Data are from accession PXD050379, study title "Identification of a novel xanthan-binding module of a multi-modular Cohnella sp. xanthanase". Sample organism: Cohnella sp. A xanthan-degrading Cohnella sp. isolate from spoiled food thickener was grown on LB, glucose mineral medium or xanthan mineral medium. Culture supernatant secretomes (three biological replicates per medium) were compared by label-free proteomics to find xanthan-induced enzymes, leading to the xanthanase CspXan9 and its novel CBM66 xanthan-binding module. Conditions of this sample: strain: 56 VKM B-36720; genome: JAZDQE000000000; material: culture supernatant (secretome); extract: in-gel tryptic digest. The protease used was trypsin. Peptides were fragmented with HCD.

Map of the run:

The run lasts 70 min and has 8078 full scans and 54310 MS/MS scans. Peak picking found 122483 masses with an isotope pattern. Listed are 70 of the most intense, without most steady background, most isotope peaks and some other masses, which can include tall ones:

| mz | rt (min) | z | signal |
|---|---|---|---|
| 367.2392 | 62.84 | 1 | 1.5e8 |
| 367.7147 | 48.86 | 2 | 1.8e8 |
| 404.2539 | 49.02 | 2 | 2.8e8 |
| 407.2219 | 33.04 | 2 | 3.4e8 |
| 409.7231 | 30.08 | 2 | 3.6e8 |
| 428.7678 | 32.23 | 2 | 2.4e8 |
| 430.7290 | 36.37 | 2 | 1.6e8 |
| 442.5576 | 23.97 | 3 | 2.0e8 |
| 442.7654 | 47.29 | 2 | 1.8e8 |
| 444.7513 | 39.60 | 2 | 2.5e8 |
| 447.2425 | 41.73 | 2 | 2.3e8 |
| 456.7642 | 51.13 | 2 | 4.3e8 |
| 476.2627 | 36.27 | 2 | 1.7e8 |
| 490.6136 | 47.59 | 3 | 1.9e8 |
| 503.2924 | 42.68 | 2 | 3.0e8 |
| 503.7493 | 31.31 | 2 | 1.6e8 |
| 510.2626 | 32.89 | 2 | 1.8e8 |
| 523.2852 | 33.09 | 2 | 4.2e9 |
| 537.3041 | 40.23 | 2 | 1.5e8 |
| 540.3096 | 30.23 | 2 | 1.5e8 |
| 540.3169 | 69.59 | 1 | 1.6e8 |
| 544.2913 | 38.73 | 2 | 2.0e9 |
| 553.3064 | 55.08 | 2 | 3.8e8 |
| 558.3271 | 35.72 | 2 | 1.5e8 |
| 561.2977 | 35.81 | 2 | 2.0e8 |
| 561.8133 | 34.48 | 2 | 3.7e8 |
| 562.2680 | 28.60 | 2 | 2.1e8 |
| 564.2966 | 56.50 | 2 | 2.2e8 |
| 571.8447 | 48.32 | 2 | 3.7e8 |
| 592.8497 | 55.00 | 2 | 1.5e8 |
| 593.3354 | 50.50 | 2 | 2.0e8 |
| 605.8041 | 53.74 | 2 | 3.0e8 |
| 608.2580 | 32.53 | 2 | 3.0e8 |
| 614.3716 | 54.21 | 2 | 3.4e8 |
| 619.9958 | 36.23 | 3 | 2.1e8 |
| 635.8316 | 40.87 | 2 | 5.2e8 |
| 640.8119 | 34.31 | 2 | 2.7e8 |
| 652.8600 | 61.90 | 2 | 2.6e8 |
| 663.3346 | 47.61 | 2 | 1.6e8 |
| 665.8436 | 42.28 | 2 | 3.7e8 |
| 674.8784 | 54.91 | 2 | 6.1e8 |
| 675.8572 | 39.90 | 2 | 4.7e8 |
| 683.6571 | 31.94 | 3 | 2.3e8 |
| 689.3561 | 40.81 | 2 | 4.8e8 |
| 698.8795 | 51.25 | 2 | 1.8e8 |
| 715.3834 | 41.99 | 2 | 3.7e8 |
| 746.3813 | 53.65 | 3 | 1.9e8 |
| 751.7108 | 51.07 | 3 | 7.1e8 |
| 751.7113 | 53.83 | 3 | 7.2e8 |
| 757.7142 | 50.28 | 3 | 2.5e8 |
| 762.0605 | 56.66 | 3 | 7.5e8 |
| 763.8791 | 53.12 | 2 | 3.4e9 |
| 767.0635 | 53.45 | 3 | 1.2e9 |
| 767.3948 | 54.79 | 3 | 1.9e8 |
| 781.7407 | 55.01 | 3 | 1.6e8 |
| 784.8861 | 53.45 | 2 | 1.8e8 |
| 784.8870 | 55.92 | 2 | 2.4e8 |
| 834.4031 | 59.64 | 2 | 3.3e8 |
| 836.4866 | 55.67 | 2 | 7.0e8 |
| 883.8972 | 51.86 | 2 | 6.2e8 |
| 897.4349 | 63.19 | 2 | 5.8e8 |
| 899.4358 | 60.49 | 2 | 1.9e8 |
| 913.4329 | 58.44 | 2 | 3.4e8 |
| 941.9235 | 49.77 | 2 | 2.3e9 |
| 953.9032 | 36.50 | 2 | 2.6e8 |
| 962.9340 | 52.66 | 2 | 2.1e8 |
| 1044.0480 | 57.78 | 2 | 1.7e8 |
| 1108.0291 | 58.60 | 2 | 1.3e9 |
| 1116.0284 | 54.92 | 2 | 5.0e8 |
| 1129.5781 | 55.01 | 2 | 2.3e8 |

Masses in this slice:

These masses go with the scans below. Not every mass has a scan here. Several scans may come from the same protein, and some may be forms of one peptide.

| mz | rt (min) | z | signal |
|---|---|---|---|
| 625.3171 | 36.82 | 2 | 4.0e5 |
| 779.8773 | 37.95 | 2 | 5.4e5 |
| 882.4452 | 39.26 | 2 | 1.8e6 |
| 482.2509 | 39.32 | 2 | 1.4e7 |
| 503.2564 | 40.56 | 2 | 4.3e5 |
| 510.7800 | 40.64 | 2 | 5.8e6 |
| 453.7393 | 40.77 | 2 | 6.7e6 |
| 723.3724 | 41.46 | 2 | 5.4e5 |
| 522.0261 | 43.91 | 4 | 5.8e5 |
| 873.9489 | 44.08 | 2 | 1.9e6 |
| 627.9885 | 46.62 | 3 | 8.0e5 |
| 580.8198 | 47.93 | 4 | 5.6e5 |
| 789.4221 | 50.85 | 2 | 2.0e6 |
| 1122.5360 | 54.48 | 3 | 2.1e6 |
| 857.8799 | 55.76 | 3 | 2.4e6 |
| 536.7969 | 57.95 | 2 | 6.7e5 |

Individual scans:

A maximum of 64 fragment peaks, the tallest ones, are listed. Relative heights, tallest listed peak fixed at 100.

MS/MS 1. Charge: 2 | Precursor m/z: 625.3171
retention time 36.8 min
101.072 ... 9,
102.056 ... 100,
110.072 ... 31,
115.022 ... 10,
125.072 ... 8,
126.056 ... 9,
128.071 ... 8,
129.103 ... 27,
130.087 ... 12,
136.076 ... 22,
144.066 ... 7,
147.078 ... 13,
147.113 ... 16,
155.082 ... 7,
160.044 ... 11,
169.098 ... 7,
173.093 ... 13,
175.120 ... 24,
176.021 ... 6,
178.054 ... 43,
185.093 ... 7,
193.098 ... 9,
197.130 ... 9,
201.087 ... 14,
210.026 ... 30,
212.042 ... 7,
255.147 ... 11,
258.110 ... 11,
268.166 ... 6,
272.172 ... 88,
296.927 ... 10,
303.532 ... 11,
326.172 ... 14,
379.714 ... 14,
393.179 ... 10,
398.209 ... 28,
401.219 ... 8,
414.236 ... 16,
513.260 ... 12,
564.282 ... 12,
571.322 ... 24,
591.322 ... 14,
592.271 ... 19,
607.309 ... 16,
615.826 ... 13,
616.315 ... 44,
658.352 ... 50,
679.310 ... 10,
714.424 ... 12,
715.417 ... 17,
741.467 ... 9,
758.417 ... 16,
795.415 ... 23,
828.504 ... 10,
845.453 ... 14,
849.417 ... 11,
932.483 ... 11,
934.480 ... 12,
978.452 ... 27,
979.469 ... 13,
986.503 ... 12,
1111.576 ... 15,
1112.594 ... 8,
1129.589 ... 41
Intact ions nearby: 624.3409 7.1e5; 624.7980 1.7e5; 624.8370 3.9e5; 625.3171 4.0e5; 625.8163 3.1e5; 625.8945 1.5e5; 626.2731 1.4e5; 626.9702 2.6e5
Ion assignments: 175.120 y1, 272.172 y2, 401.219 y3, 571.322 y5, 658.352 y6, 795.415 y7, 398.209 y7 2+, 513.260 y9 2+, 326.172 b3, 592.271 b5, 679.310 b6, 849.417 b8, 978.452 b9, 255.147 y2-NH3, 197.130 a2, 564.282 a5, 616.315 p-H2O 2+, 101.072 Q immonium, 102.056 E immonium, 110.072 H immonium
Call: (pyro)-QITEHSGIEPR
Assignment confidence: 99%
From: ATP-dependent 6-phosphofructokinase (pfkA, A0ABT6TF56, Cohnella hashimotonis)

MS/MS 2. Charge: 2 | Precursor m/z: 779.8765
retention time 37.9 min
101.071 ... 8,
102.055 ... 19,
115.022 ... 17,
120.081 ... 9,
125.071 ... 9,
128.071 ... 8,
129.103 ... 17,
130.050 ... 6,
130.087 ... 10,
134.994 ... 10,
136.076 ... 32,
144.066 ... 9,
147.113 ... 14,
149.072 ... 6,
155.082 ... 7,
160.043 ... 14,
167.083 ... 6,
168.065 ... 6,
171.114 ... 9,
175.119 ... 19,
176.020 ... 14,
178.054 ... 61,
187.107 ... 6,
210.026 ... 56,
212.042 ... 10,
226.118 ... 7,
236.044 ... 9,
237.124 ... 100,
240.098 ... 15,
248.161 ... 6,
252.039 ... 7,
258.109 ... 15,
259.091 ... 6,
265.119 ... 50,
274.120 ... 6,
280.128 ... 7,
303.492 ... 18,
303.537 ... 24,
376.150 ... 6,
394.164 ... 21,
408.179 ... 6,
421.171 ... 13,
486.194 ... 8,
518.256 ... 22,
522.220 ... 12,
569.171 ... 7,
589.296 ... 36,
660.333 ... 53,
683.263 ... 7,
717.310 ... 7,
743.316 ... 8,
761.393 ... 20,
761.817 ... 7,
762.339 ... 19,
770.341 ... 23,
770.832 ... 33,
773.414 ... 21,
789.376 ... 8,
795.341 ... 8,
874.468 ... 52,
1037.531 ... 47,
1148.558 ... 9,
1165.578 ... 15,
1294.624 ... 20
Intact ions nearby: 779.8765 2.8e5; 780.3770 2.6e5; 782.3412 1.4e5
Ion assignments: 147.113 y1, 518.256 y4, 589.296 y5, 660.333 y6, 773.414 y7, 874.468 y8, 1037.531 y9, 1165.578 y10, 1294.624 y11, 265.119 b2, 394.164 b3, 522.220 b4, 129.103 y1-H2O, 130.087 y1-NH3, 1148.558 y10-NH3, 376.150 b3-H2O, 237.124 a2, 240.098 int EQ-H2O, 258.109 int EQ, 421.171 int YEQ, 101.071 Q immonium, 102.055 E immonium, 136.076 Y immonium
Call: TYEQYTLAANQQ(deam)K
Assignment confidence: 50%
Close rivals: TYEQYTLAANQ(deam)QK - 25%; TYEQYTLAAN(deam)QQK - 20%
The peaks do not settle the modification site.
From: Efflux RND transporter permease subunit (KB449_26540, A0ABT6TNZ3, Cohnella hashimotonis)

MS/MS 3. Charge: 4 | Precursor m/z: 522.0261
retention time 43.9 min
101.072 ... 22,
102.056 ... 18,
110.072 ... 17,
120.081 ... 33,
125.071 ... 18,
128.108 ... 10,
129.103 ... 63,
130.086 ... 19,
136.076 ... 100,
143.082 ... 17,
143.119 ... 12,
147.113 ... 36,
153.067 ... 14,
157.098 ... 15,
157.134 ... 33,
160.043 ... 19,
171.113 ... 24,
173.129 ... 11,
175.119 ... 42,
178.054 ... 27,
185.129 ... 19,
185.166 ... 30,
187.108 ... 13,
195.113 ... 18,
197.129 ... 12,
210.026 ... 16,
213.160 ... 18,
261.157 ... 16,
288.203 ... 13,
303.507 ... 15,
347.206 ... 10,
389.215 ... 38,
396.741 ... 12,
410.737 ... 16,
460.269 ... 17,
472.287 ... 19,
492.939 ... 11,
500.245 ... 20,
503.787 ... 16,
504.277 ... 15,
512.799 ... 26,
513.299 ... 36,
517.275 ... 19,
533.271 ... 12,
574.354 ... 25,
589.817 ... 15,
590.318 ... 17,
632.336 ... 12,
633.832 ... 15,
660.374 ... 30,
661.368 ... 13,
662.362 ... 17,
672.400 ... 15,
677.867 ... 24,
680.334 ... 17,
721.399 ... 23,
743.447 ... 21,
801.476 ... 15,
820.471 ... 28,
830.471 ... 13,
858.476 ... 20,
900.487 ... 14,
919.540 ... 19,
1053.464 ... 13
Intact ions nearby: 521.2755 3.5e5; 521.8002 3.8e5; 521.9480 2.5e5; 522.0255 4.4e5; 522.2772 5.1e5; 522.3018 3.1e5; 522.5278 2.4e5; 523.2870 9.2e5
Ion assignments: 147.113 y1, 261.157 y2, 389.215 y4, 195.113 y4 2+, 517.275 y5, 680.334 y6, 1053.464 y11, 721.399 b7, 820.471 b8, 410.737 b8 2+, 919.540 b9, 460.269 b9 2+, 129.103 y1-H2O, 130.086 y1-NH3, 500.245 y5-NH3, 125.071 b2-NH3 2+, 101.072 Q immonium, 110.072 H immonium, 136.076 Y immonium
Call: KHGIDGLVVIGGDGSYQGANK
Assignment confidence: 90%
From: ATP-dependent 6-phosphofructokinase (pfkA, A0ABT6TF56, Cohnella hashimotonis)

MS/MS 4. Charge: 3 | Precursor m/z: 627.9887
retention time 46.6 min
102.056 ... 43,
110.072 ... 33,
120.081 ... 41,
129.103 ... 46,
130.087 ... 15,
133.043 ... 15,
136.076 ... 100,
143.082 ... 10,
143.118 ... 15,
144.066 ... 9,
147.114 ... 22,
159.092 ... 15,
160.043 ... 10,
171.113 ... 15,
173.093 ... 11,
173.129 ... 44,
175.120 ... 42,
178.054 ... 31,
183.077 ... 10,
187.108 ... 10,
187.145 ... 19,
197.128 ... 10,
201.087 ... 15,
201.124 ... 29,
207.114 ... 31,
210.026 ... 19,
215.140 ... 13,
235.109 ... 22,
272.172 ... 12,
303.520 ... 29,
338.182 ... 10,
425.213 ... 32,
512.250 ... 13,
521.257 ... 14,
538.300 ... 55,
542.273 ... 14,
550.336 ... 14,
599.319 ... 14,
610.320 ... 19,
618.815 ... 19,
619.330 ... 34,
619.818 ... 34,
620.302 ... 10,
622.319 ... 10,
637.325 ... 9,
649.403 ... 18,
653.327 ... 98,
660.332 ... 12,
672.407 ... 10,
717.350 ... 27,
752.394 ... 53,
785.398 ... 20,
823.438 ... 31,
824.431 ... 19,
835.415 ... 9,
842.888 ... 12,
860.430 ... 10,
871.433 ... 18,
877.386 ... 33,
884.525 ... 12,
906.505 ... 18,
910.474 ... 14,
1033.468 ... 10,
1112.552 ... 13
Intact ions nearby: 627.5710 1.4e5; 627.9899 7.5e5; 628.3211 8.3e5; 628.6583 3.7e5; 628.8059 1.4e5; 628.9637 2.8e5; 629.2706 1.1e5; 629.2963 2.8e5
Ion assignments: 175.120 y1, 660.332 y6, 717.350 y7, 877.386 y8, 1033.468 y10, 338.182 b3, 550.336 b5, 649.403 b6, 906.505 b9, 622.319 p-NH3 3+, 102.056 E immonium, 110.072 H immonium, 133.043 C(cam) immonium
Call: HSIVIVAEGVC(cam)GGDEIAR
Assignment confidence: 99%
From: ATP-dependent 6-phosphofructokinase (pfkA, A0ABT6TF56, Cohnella hashimotonis)

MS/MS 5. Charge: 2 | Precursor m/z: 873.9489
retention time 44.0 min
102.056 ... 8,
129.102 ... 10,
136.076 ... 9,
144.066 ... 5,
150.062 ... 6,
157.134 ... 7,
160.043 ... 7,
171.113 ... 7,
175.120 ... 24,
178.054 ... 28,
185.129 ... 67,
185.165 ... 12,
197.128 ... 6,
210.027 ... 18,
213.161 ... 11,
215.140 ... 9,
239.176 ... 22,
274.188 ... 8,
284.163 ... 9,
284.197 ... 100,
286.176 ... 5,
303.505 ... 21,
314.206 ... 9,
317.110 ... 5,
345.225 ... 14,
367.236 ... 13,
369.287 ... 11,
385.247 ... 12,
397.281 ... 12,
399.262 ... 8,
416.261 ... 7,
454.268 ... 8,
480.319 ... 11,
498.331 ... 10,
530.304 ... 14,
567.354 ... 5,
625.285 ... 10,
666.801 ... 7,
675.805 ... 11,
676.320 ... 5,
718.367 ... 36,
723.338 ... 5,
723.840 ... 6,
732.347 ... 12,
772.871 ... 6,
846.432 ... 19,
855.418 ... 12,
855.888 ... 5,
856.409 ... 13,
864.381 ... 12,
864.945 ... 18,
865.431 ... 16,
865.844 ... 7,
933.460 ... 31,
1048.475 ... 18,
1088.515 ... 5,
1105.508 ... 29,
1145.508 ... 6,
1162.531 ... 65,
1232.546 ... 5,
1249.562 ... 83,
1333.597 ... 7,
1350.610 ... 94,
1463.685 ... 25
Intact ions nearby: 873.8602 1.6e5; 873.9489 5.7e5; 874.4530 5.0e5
Ion assignments: 175.120 y1, 274.188 y2, 345.225 y3, 416.261 y4, 530.304 y5, 718.367 y7, 846.432 y8, 933.460 y9, 1048.475 y10, 1105.508 y11, 1162.531 y12, 1249.562 y13, 625.285 y13 2+, 1350.610 y14, 675.805 y14 2+, 1463.685 y15, 732.347 y15 2+, 185.129 b2, 284.197 b3, 397.281 b4, 498.331 b5, 1145.508 y12-NH3, 1232.546 y13-NH3, 1333.597 y14-NH3, 666.801 y14-H2O 2+, 723.338 y15-H2O 2+, 723.840 y15-NH3 2+, 772.871 y16-H2O 2+, 480.319 b5-H2O, 567.354 b6-H2O, 157.134 a2, 369.287 a4, 864.945 p-H2O 2+, 865.431 p-NH3 2+, 171.113 int AV, 185.165 int VL-CO, 197.128 int LT-H2O, 213.161 int VL, 215.140 int LT, 314.206 int VLT, 317.110 int SGGD, 385.247 int AVLT
Call: IAVLTSGGDSQGMNAAVR
Assignment confidence: 99%
From: ATP-dependent 6-phosphofructokinase (pfkA, A0ABT6TF56, Cohnella hashimotonis)

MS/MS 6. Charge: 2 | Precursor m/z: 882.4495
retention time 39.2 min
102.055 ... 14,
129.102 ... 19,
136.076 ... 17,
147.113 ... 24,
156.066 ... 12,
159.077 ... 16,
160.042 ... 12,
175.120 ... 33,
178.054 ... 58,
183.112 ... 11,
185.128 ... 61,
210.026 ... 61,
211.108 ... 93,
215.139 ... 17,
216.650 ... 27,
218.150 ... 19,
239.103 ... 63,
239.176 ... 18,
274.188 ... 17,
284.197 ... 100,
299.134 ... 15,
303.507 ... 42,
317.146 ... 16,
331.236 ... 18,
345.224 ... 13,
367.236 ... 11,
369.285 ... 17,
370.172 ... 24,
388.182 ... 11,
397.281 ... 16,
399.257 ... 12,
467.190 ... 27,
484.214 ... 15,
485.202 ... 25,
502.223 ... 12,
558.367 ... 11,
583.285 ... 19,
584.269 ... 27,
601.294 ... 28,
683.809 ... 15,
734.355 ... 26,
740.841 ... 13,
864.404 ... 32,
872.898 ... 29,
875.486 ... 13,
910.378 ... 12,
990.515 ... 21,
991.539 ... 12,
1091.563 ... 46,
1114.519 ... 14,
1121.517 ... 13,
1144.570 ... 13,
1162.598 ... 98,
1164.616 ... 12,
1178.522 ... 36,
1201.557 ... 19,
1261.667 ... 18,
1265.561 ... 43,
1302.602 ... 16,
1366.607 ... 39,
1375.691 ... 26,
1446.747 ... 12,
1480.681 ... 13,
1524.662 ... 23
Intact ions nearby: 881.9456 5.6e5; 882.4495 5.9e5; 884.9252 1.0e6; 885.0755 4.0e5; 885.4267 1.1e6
Ion assignments: 175.120 y1, 274.188 y2, 345.224 y3, 734.355 y7, 1121.517 y11, 1178.522 y12, 1265.561 y13, 1366.607 y14, 683.809 y14 2+, 185.128 b2, 284.197 b3, 397.281 b4, 1114.519 y12-CH4SO, 1201.557 y13-CH4SO, 1302.602 y14-CH4SO, 369.285 a4
Call: IAVLTSGGDSQGM(ox)NAAVR as its M+1 isotope
Assignment confidence: 99%
From: ATP-dependent 6-phosphofructokinase (pfkA, A0ABT6TF56, Cohnella hashimotonis)

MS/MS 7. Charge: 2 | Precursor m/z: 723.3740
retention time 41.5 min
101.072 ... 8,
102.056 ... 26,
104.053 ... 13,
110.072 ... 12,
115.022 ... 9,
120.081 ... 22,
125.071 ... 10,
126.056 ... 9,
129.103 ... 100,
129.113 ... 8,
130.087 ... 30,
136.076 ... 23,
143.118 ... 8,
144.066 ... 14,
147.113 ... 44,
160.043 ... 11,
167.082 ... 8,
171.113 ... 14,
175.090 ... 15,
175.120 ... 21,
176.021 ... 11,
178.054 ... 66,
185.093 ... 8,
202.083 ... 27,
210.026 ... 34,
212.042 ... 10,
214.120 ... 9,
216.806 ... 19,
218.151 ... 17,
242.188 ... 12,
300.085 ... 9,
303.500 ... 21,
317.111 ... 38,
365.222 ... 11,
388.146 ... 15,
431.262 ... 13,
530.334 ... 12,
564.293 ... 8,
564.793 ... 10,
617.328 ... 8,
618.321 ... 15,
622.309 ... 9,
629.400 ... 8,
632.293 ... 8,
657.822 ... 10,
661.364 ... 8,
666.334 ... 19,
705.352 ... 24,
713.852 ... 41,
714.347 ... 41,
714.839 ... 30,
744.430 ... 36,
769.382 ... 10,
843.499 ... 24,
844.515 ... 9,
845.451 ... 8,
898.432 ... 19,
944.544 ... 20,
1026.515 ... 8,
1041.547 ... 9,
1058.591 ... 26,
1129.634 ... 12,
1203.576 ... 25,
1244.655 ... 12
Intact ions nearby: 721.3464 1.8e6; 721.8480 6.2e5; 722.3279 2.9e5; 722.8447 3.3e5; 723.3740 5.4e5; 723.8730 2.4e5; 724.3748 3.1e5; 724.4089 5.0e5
Ion assignments: 147.113 y1, 431.262 y4, 530.334 y5, 629.400 y6, 744.430 y7, 843.499 y8, 944.544 y9, 1058.591 y10, 1129.634 y11, 1244.655 y12, 202.083 b2, 317.111 b3, 388.146 b4, 129.103 y1-H2O, 130.087 y1-NH3, 300.085 b3-NH3
Call: SNDANTVDVVNAVK
Assignment confidence: 90%
From: Efflux RND transporter permease subunit (KB449_26540, A0ABT6TNZ3, Cohnella hashimotonis)

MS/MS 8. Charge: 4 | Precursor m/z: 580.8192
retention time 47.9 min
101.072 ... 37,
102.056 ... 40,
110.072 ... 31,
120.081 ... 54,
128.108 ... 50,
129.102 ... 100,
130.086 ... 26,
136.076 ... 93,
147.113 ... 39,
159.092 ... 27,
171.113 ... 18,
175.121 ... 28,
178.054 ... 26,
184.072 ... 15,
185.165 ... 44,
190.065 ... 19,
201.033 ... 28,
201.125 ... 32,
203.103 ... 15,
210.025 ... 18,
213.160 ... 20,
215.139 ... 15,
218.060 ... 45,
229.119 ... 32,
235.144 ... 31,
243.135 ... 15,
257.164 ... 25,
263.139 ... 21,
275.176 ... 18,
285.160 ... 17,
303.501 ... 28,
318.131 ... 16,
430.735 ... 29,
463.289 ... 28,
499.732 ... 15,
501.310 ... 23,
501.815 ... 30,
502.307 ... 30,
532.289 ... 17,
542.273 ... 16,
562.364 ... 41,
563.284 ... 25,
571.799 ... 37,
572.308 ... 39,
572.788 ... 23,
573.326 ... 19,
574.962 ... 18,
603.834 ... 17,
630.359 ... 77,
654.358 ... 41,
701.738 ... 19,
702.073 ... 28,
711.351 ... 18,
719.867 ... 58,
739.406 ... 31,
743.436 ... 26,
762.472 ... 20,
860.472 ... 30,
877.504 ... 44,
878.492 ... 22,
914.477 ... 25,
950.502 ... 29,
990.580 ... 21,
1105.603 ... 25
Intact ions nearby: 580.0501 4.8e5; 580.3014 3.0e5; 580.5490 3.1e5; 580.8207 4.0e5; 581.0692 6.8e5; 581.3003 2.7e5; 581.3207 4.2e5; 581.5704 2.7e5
Ion assignments: 147.113 y1, 463.289 y4, 562.364 y5, 762.472 y7, 877.504 y8, 990.580 y9, 1105.603 y10, 603.834 y11 2+, 654.358 y12 2+, 701.738 y20 3+, 218.060 b2, 914.477 b9, 129.102 y1-H2O, 130.086 y1-NH3, 860.472 y8-NH3, 430.735 y8-NH3 2+, 190.065 a2, 318.131 int TTD, 702.073 y20 3+ 13C
Call: GC(cam)GIVKGQ(deam)LVTTDIDTVVSTKK
Assignment confidence: 85%
Close rivals: GC(cam)GIVKGQLVTTDIDTVVSTKK as its M+1 isotope - 5%
A deamidated peptide is hard to tell from a heavier isotope of the unmodified one.
From: ATP-dependent 6-phosphofructokinase (pfkA, A0ABT6TF56, Cohnella hashimotonis)

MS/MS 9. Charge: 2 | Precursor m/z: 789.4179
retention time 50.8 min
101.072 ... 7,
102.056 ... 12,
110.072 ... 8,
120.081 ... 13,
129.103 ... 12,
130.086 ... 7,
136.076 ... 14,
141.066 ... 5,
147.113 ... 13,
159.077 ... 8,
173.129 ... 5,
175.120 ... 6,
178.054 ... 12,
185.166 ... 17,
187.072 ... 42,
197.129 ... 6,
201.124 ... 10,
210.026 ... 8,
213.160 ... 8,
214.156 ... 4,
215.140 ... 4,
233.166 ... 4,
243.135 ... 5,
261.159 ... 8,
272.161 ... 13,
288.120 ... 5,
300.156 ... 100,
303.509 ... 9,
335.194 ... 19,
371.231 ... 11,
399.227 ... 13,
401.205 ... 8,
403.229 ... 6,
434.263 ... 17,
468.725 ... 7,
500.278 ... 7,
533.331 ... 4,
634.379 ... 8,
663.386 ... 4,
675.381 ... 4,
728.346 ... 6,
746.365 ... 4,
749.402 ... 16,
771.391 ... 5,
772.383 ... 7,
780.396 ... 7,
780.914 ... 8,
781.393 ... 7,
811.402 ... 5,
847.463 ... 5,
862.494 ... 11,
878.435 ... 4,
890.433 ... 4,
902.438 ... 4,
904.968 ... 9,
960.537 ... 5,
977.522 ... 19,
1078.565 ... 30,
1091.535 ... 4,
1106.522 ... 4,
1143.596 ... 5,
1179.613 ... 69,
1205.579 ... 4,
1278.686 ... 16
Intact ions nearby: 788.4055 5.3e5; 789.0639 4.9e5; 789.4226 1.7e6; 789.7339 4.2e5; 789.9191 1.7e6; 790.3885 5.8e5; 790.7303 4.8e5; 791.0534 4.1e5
Ion assignments: 147.113 y1, 335.194 y3, 434.263 y4, 533.331 y5, 634.379 y6, 749.402 y7, 862.494 y8, 977.522 y9, 1078.565 y10, 1179.613 y11, 1278.686 y12, 187.072 b2, 300.156 b3, 399.227 b4, 500.278 b5, 129.103 y1-H2O, 130.086 y1-NH3, 159.077 a2, 272.161 a3, 371.231 a4, 780.914 p-NH3 2+, 173.129 int VT-CO, 185.166 int LV-CO, 201.124 int VT, 213.160 int LV, 215.140 int Q(deam)L-CO, 243.135 int Q(deam)L
Call: GQ(deam)LVTTDIDTVVSTK
Assignment confidence: 98%
From: ATP-dependent 6-phosphofructokinase (pfkA, A0ABT6TF56, Cohnella hashimotonis)

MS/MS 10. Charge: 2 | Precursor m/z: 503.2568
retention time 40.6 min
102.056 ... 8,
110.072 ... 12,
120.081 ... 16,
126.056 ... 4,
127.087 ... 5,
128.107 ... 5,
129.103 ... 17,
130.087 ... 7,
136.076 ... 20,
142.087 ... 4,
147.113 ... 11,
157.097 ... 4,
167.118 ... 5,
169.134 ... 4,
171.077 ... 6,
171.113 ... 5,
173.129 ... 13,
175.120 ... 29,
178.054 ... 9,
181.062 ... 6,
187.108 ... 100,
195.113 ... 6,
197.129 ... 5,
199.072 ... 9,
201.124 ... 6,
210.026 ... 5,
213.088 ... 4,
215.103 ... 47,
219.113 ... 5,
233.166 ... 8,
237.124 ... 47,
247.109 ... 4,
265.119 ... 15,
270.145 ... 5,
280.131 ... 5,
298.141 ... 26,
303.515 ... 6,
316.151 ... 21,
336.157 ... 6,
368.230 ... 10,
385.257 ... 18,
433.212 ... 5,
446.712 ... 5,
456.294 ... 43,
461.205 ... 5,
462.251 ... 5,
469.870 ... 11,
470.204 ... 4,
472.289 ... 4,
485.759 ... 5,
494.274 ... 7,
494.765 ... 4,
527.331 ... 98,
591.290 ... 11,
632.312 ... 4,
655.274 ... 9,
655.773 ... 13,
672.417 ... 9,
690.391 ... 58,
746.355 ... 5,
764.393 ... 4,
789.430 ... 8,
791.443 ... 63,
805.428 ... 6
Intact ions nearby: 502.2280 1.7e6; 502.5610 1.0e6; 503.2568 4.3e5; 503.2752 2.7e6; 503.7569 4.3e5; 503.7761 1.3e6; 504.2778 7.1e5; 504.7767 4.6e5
Ion assignments: 175.120 y1, 462.251 y4, 591.290 y5, 789.430 y7, 316.151 b3, 199.072 b2-H2O, 298.141 b3-H2O, 102.056 a1
Call: (ac)-SSVVEVMGR
Assignment confidence: 35%
From: ATP-dependent 6-phosphofructokinase (pfkA, A0ABT6TF56, Cohnella hashimotonis), if the peptide is right

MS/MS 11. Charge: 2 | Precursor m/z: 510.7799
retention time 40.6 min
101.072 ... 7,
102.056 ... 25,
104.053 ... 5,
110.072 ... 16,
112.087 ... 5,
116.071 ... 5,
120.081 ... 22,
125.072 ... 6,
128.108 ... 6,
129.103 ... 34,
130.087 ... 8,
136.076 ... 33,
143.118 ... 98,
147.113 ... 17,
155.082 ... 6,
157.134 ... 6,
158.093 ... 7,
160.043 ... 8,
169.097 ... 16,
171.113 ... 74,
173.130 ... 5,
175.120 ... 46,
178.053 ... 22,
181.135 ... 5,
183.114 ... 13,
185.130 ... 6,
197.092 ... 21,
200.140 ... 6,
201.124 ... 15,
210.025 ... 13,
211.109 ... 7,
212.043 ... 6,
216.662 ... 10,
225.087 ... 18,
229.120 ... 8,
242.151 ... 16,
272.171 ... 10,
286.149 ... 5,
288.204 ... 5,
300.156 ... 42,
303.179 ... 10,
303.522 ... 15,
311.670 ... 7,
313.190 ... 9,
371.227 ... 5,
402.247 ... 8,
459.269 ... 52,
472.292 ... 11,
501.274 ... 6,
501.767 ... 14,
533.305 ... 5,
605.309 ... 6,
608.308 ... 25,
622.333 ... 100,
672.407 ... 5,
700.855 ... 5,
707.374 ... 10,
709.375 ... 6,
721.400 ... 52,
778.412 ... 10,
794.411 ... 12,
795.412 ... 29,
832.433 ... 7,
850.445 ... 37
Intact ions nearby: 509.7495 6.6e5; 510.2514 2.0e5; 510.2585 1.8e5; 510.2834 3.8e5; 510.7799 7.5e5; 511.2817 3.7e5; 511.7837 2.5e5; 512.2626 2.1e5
Ion assignments: 175.120 y1, 303.179 y2, 402.247 y3, 459.269 y4, 622.333 y5, 311.670 y5 2+, 721.400 y6, 850.445 y7, 171.113 b2, 300.156 b3, 158.093 y1-NH3, 286.149 y2-NH3, 605.309 y5-NH3, 832.433 y7-H2O, 143.118 a2, 201.124 int EV-CO, 211.109 int EV-H2O, 229.120 int EV, 101.072 Q immonium, 102.056 E immonium, 112.087 R-NH3 immonium, 136.076 Y immonium
Call: GLEVYGVQR
Assignment confidence: 99%
From: ATP-dependent 6-phosphofructokinase (pfkA, A0ABT6TF56, Cohnella hashimotonis)

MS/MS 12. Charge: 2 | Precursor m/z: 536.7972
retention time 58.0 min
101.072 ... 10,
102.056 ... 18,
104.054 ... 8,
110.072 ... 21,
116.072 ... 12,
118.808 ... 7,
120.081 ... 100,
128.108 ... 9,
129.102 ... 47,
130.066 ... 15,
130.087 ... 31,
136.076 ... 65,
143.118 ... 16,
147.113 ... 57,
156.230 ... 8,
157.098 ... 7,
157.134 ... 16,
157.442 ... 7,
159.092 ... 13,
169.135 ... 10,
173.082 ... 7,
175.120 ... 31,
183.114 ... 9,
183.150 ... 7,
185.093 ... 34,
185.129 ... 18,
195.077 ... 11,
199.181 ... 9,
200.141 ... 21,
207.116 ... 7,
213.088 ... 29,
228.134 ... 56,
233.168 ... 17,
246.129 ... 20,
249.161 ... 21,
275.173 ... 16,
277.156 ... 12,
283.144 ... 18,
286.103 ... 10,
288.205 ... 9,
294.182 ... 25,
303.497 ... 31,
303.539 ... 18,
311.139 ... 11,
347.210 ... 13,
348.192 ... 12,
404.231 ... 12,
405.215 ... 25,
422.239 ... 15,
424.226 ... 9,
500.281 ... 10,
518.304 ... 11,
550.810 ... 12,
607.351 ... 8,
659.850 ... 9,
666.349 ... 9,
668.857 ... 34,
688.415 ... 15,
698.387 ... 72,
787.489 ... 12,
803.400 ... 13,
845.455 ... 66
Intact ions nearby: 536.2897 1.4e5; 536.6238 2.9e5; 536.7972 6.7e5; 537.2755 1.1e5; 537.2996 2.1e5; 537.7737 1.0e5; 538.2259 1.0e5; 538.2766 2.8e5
Ion assignments: 147.113 y1, 294.182 y2, 422.239 y3, 698.387 y5, 845.455 y6, 228.134 b3, 129.102 y1-H2O, 130.087 y1-NH3, 277.156 y2-NH3, 404.231 y3-H2O, 405.215 y3-NH3, 200.141 a3, 283.144 int FY-CO, 311.139 int FY, 424.226 int LFY, 101.072 Q immonium, 120.081 F immonium, 136.076 Y immonium
Call: GGLFYLQFK
Assignment confidence: 80%
From: Efflux RND transporter permease subunit (KB449_26540, A0ABT6TNZ3, Cohnella hashimotonis), if the peptide is right

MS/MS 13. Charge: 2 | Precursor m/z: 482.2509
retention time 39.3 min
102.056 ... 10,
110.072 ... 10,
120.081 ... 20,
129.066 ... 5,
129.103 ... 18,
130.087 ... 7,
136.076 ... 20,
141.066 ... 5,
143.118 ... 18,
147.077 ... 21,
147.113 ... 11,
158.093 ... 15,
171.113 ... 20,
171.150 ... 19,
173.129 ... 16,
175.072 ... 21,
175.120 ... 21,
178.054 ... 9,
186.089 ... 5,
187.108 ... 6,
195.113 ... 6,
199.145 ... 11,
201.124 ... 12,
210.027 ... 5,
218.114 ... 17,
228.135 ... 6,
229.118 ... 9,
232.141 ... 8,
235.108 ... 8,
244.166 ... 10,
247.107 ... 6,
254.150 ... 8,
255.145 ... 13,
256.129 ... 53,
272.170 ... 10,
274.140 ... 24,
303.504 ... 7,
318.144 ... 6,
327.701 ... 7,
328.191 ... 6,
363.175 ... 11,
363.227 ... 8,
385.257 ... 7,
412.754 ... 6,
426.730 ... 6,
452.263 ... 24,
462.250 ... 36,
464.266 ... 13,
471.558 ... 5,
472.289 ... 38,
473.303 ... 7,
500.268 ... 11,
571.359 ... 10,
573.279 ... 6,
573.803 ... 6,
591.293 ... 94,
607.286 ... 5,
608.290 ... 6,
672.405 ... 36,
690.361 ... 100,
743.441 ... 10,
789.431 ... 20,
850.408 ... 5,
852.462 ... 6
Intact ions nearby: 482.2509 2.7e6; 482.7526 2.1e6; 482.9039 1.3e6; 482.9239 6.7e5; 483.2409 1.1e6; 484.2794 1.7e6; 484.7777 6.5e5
Ion assignments: 175.120 y1, 232.141 y2, 462.250 y4, 591.293 y5, 690.361 y6, 789.431 y7, 175.072 b2, 274.140 b3, 158.093 y1-NH3, 573.279 y5-H2O, 256.129 b3-H2O, 147.077 a2, 171.150 int VV-CO, 187.108 int SV, 199.145 int VV, 201.124 int VE-CO, 229.118 int VE, 102.056 E immonium
Call: SSVVEVMGR
Assignment confidence: 99%
From: ATP-dependent 6-phosphofructokinase (pfkA, A0ABT6TF56, Cohnella hashimotonis)

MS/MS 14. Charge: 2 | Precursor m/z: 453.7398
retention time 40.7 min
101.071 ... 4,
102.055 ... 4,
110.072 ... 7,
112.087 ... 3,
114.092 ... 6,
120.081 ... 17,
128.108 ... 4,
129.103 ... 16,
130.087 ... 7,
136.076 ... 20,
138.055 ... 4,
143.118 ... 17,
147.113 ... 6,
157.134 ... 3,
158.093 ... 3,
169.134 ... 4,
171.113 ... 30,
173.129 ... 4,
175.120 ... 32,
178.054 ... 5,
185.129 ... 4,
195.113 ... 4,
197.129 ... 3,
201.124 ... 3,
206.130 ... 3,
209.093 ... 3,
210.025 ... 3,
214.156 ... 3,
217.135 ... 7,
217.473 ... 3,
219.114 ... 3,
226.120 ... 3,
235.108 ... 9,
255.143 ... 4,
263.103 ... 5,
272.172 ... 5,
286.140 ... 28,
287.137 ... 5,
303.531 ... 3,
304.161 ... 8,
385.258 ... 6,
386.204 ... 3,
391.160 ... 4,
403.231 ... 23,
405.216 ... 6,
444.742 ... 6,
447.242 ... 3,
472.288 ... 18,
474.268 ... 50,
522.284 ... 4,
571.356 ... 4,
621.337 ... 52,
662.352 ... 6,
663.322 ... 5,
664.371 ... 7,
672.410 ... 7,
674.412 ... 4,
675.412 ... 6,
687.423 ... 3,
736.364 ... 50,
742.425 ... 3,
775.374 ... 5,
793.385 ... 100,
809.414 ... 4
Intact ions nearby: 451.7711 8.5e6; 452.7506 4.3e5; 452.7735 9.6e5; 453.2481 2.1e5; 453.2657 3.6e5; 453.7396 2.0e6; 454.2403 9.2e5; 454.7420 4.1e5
Ion assignments: 175.120 y1, 304.161 y2, 403.231 y3, 474.268 y4, 621.337 y5, 736.364 y6, 793.385 y7, 171.113 b2, 286.140 b3, 158.093 y1-NH3, 287.137 y2-NH3, 386.204 y3-NH3, 775.374 y7-H2O, 143.118 a2, 219.114 int FA, 235.108 int DF-CO, 263.103 int DF, 391.160 int GDFA, 102.055 E immonium, 112.087 R-NH3 immonium, 120.081 F immonium
Call: LGDFAVER
Assignment confidence: 99%
From: ATP-dependent 6-phosphofructokinase (pfkA, A0ABT6TF56, Cohnella hashimotonis)

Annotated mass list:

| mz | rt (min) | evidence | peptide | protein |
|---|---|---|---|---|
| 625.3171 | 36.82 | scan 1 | (pyro)-QITEHSGIEPR | pfkA |
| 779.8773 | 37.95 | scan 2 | TYEQYTLAANQQ(deam)K (site uncertain) | Efflux RND transporter permease subunit (A0ABT6TNZ3) |
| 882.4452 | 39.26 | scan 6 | IAVLTSGGDSQGM(ox)NAAVR as its M+1 isotope | pfkA |
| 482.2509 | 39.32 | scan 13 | SSVVEVMGR | pfkA |
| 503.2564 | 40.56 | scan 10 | (ac)-SSVVEVMGR (only a guess) | pfkA, if the peptide is right |
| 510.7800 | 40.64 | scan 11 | GLEVYGVQR | pfkA |
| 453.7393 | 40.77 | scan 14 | LGDFAVER | pfkA |
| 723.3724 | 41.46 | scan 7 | SNDANTVDVVNAVK | Efflux RND transporter permease subunit (A0ABT6TNZ3) |
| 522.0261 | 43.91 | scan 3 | KHGIDGLVVIGGDGSYQGANK | pfkA |
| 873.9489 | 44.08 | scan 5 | IAVLTSGGDSQGMNAAVR | pfkA |
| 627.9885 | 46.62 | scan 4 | HSIVIVAEGVC(cam)GGDEIAR | pfkA |
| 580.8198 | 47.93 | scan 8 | GC(cam)GIVKGQ(deam)LVTTDIDTVVSTKK | pfkA |
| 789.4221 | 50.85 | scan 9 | GQ(deam)LVTTDIDTVVSTK | pfkA |
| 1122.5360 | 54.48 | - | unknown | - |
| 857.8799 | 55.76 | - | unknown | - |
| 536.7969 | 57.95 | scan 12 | GGLFYLQFK (uncertain) | Efflux RND transporter permease subunit (A0ABT6TNZ3), if the peptide is right |

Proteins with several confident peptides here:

- Scans 1, 3, 4, 5, 6, 8, 9, 11, 13 and 14: 9 peptides of ATP-dependent 6-phosphofructokinase (pfkA, A0ABT6TF56, Cohnella hashimotonis). These scans cover residues 7-24, 34-42, 94-114, 166-174, 218-246, 270-277 and 286-307 of its 322 residues. Scan 10 may belong here too.
- Scans 2 and 7: 2 peptides of Efflux RND transporter permease subunit (KB449_26540, A0ABT6TNZ3, Cohnella hashimotonis). These scans cover residues 327-340 and 738-750 of its 1060 residues. Scan 12 may belong here too.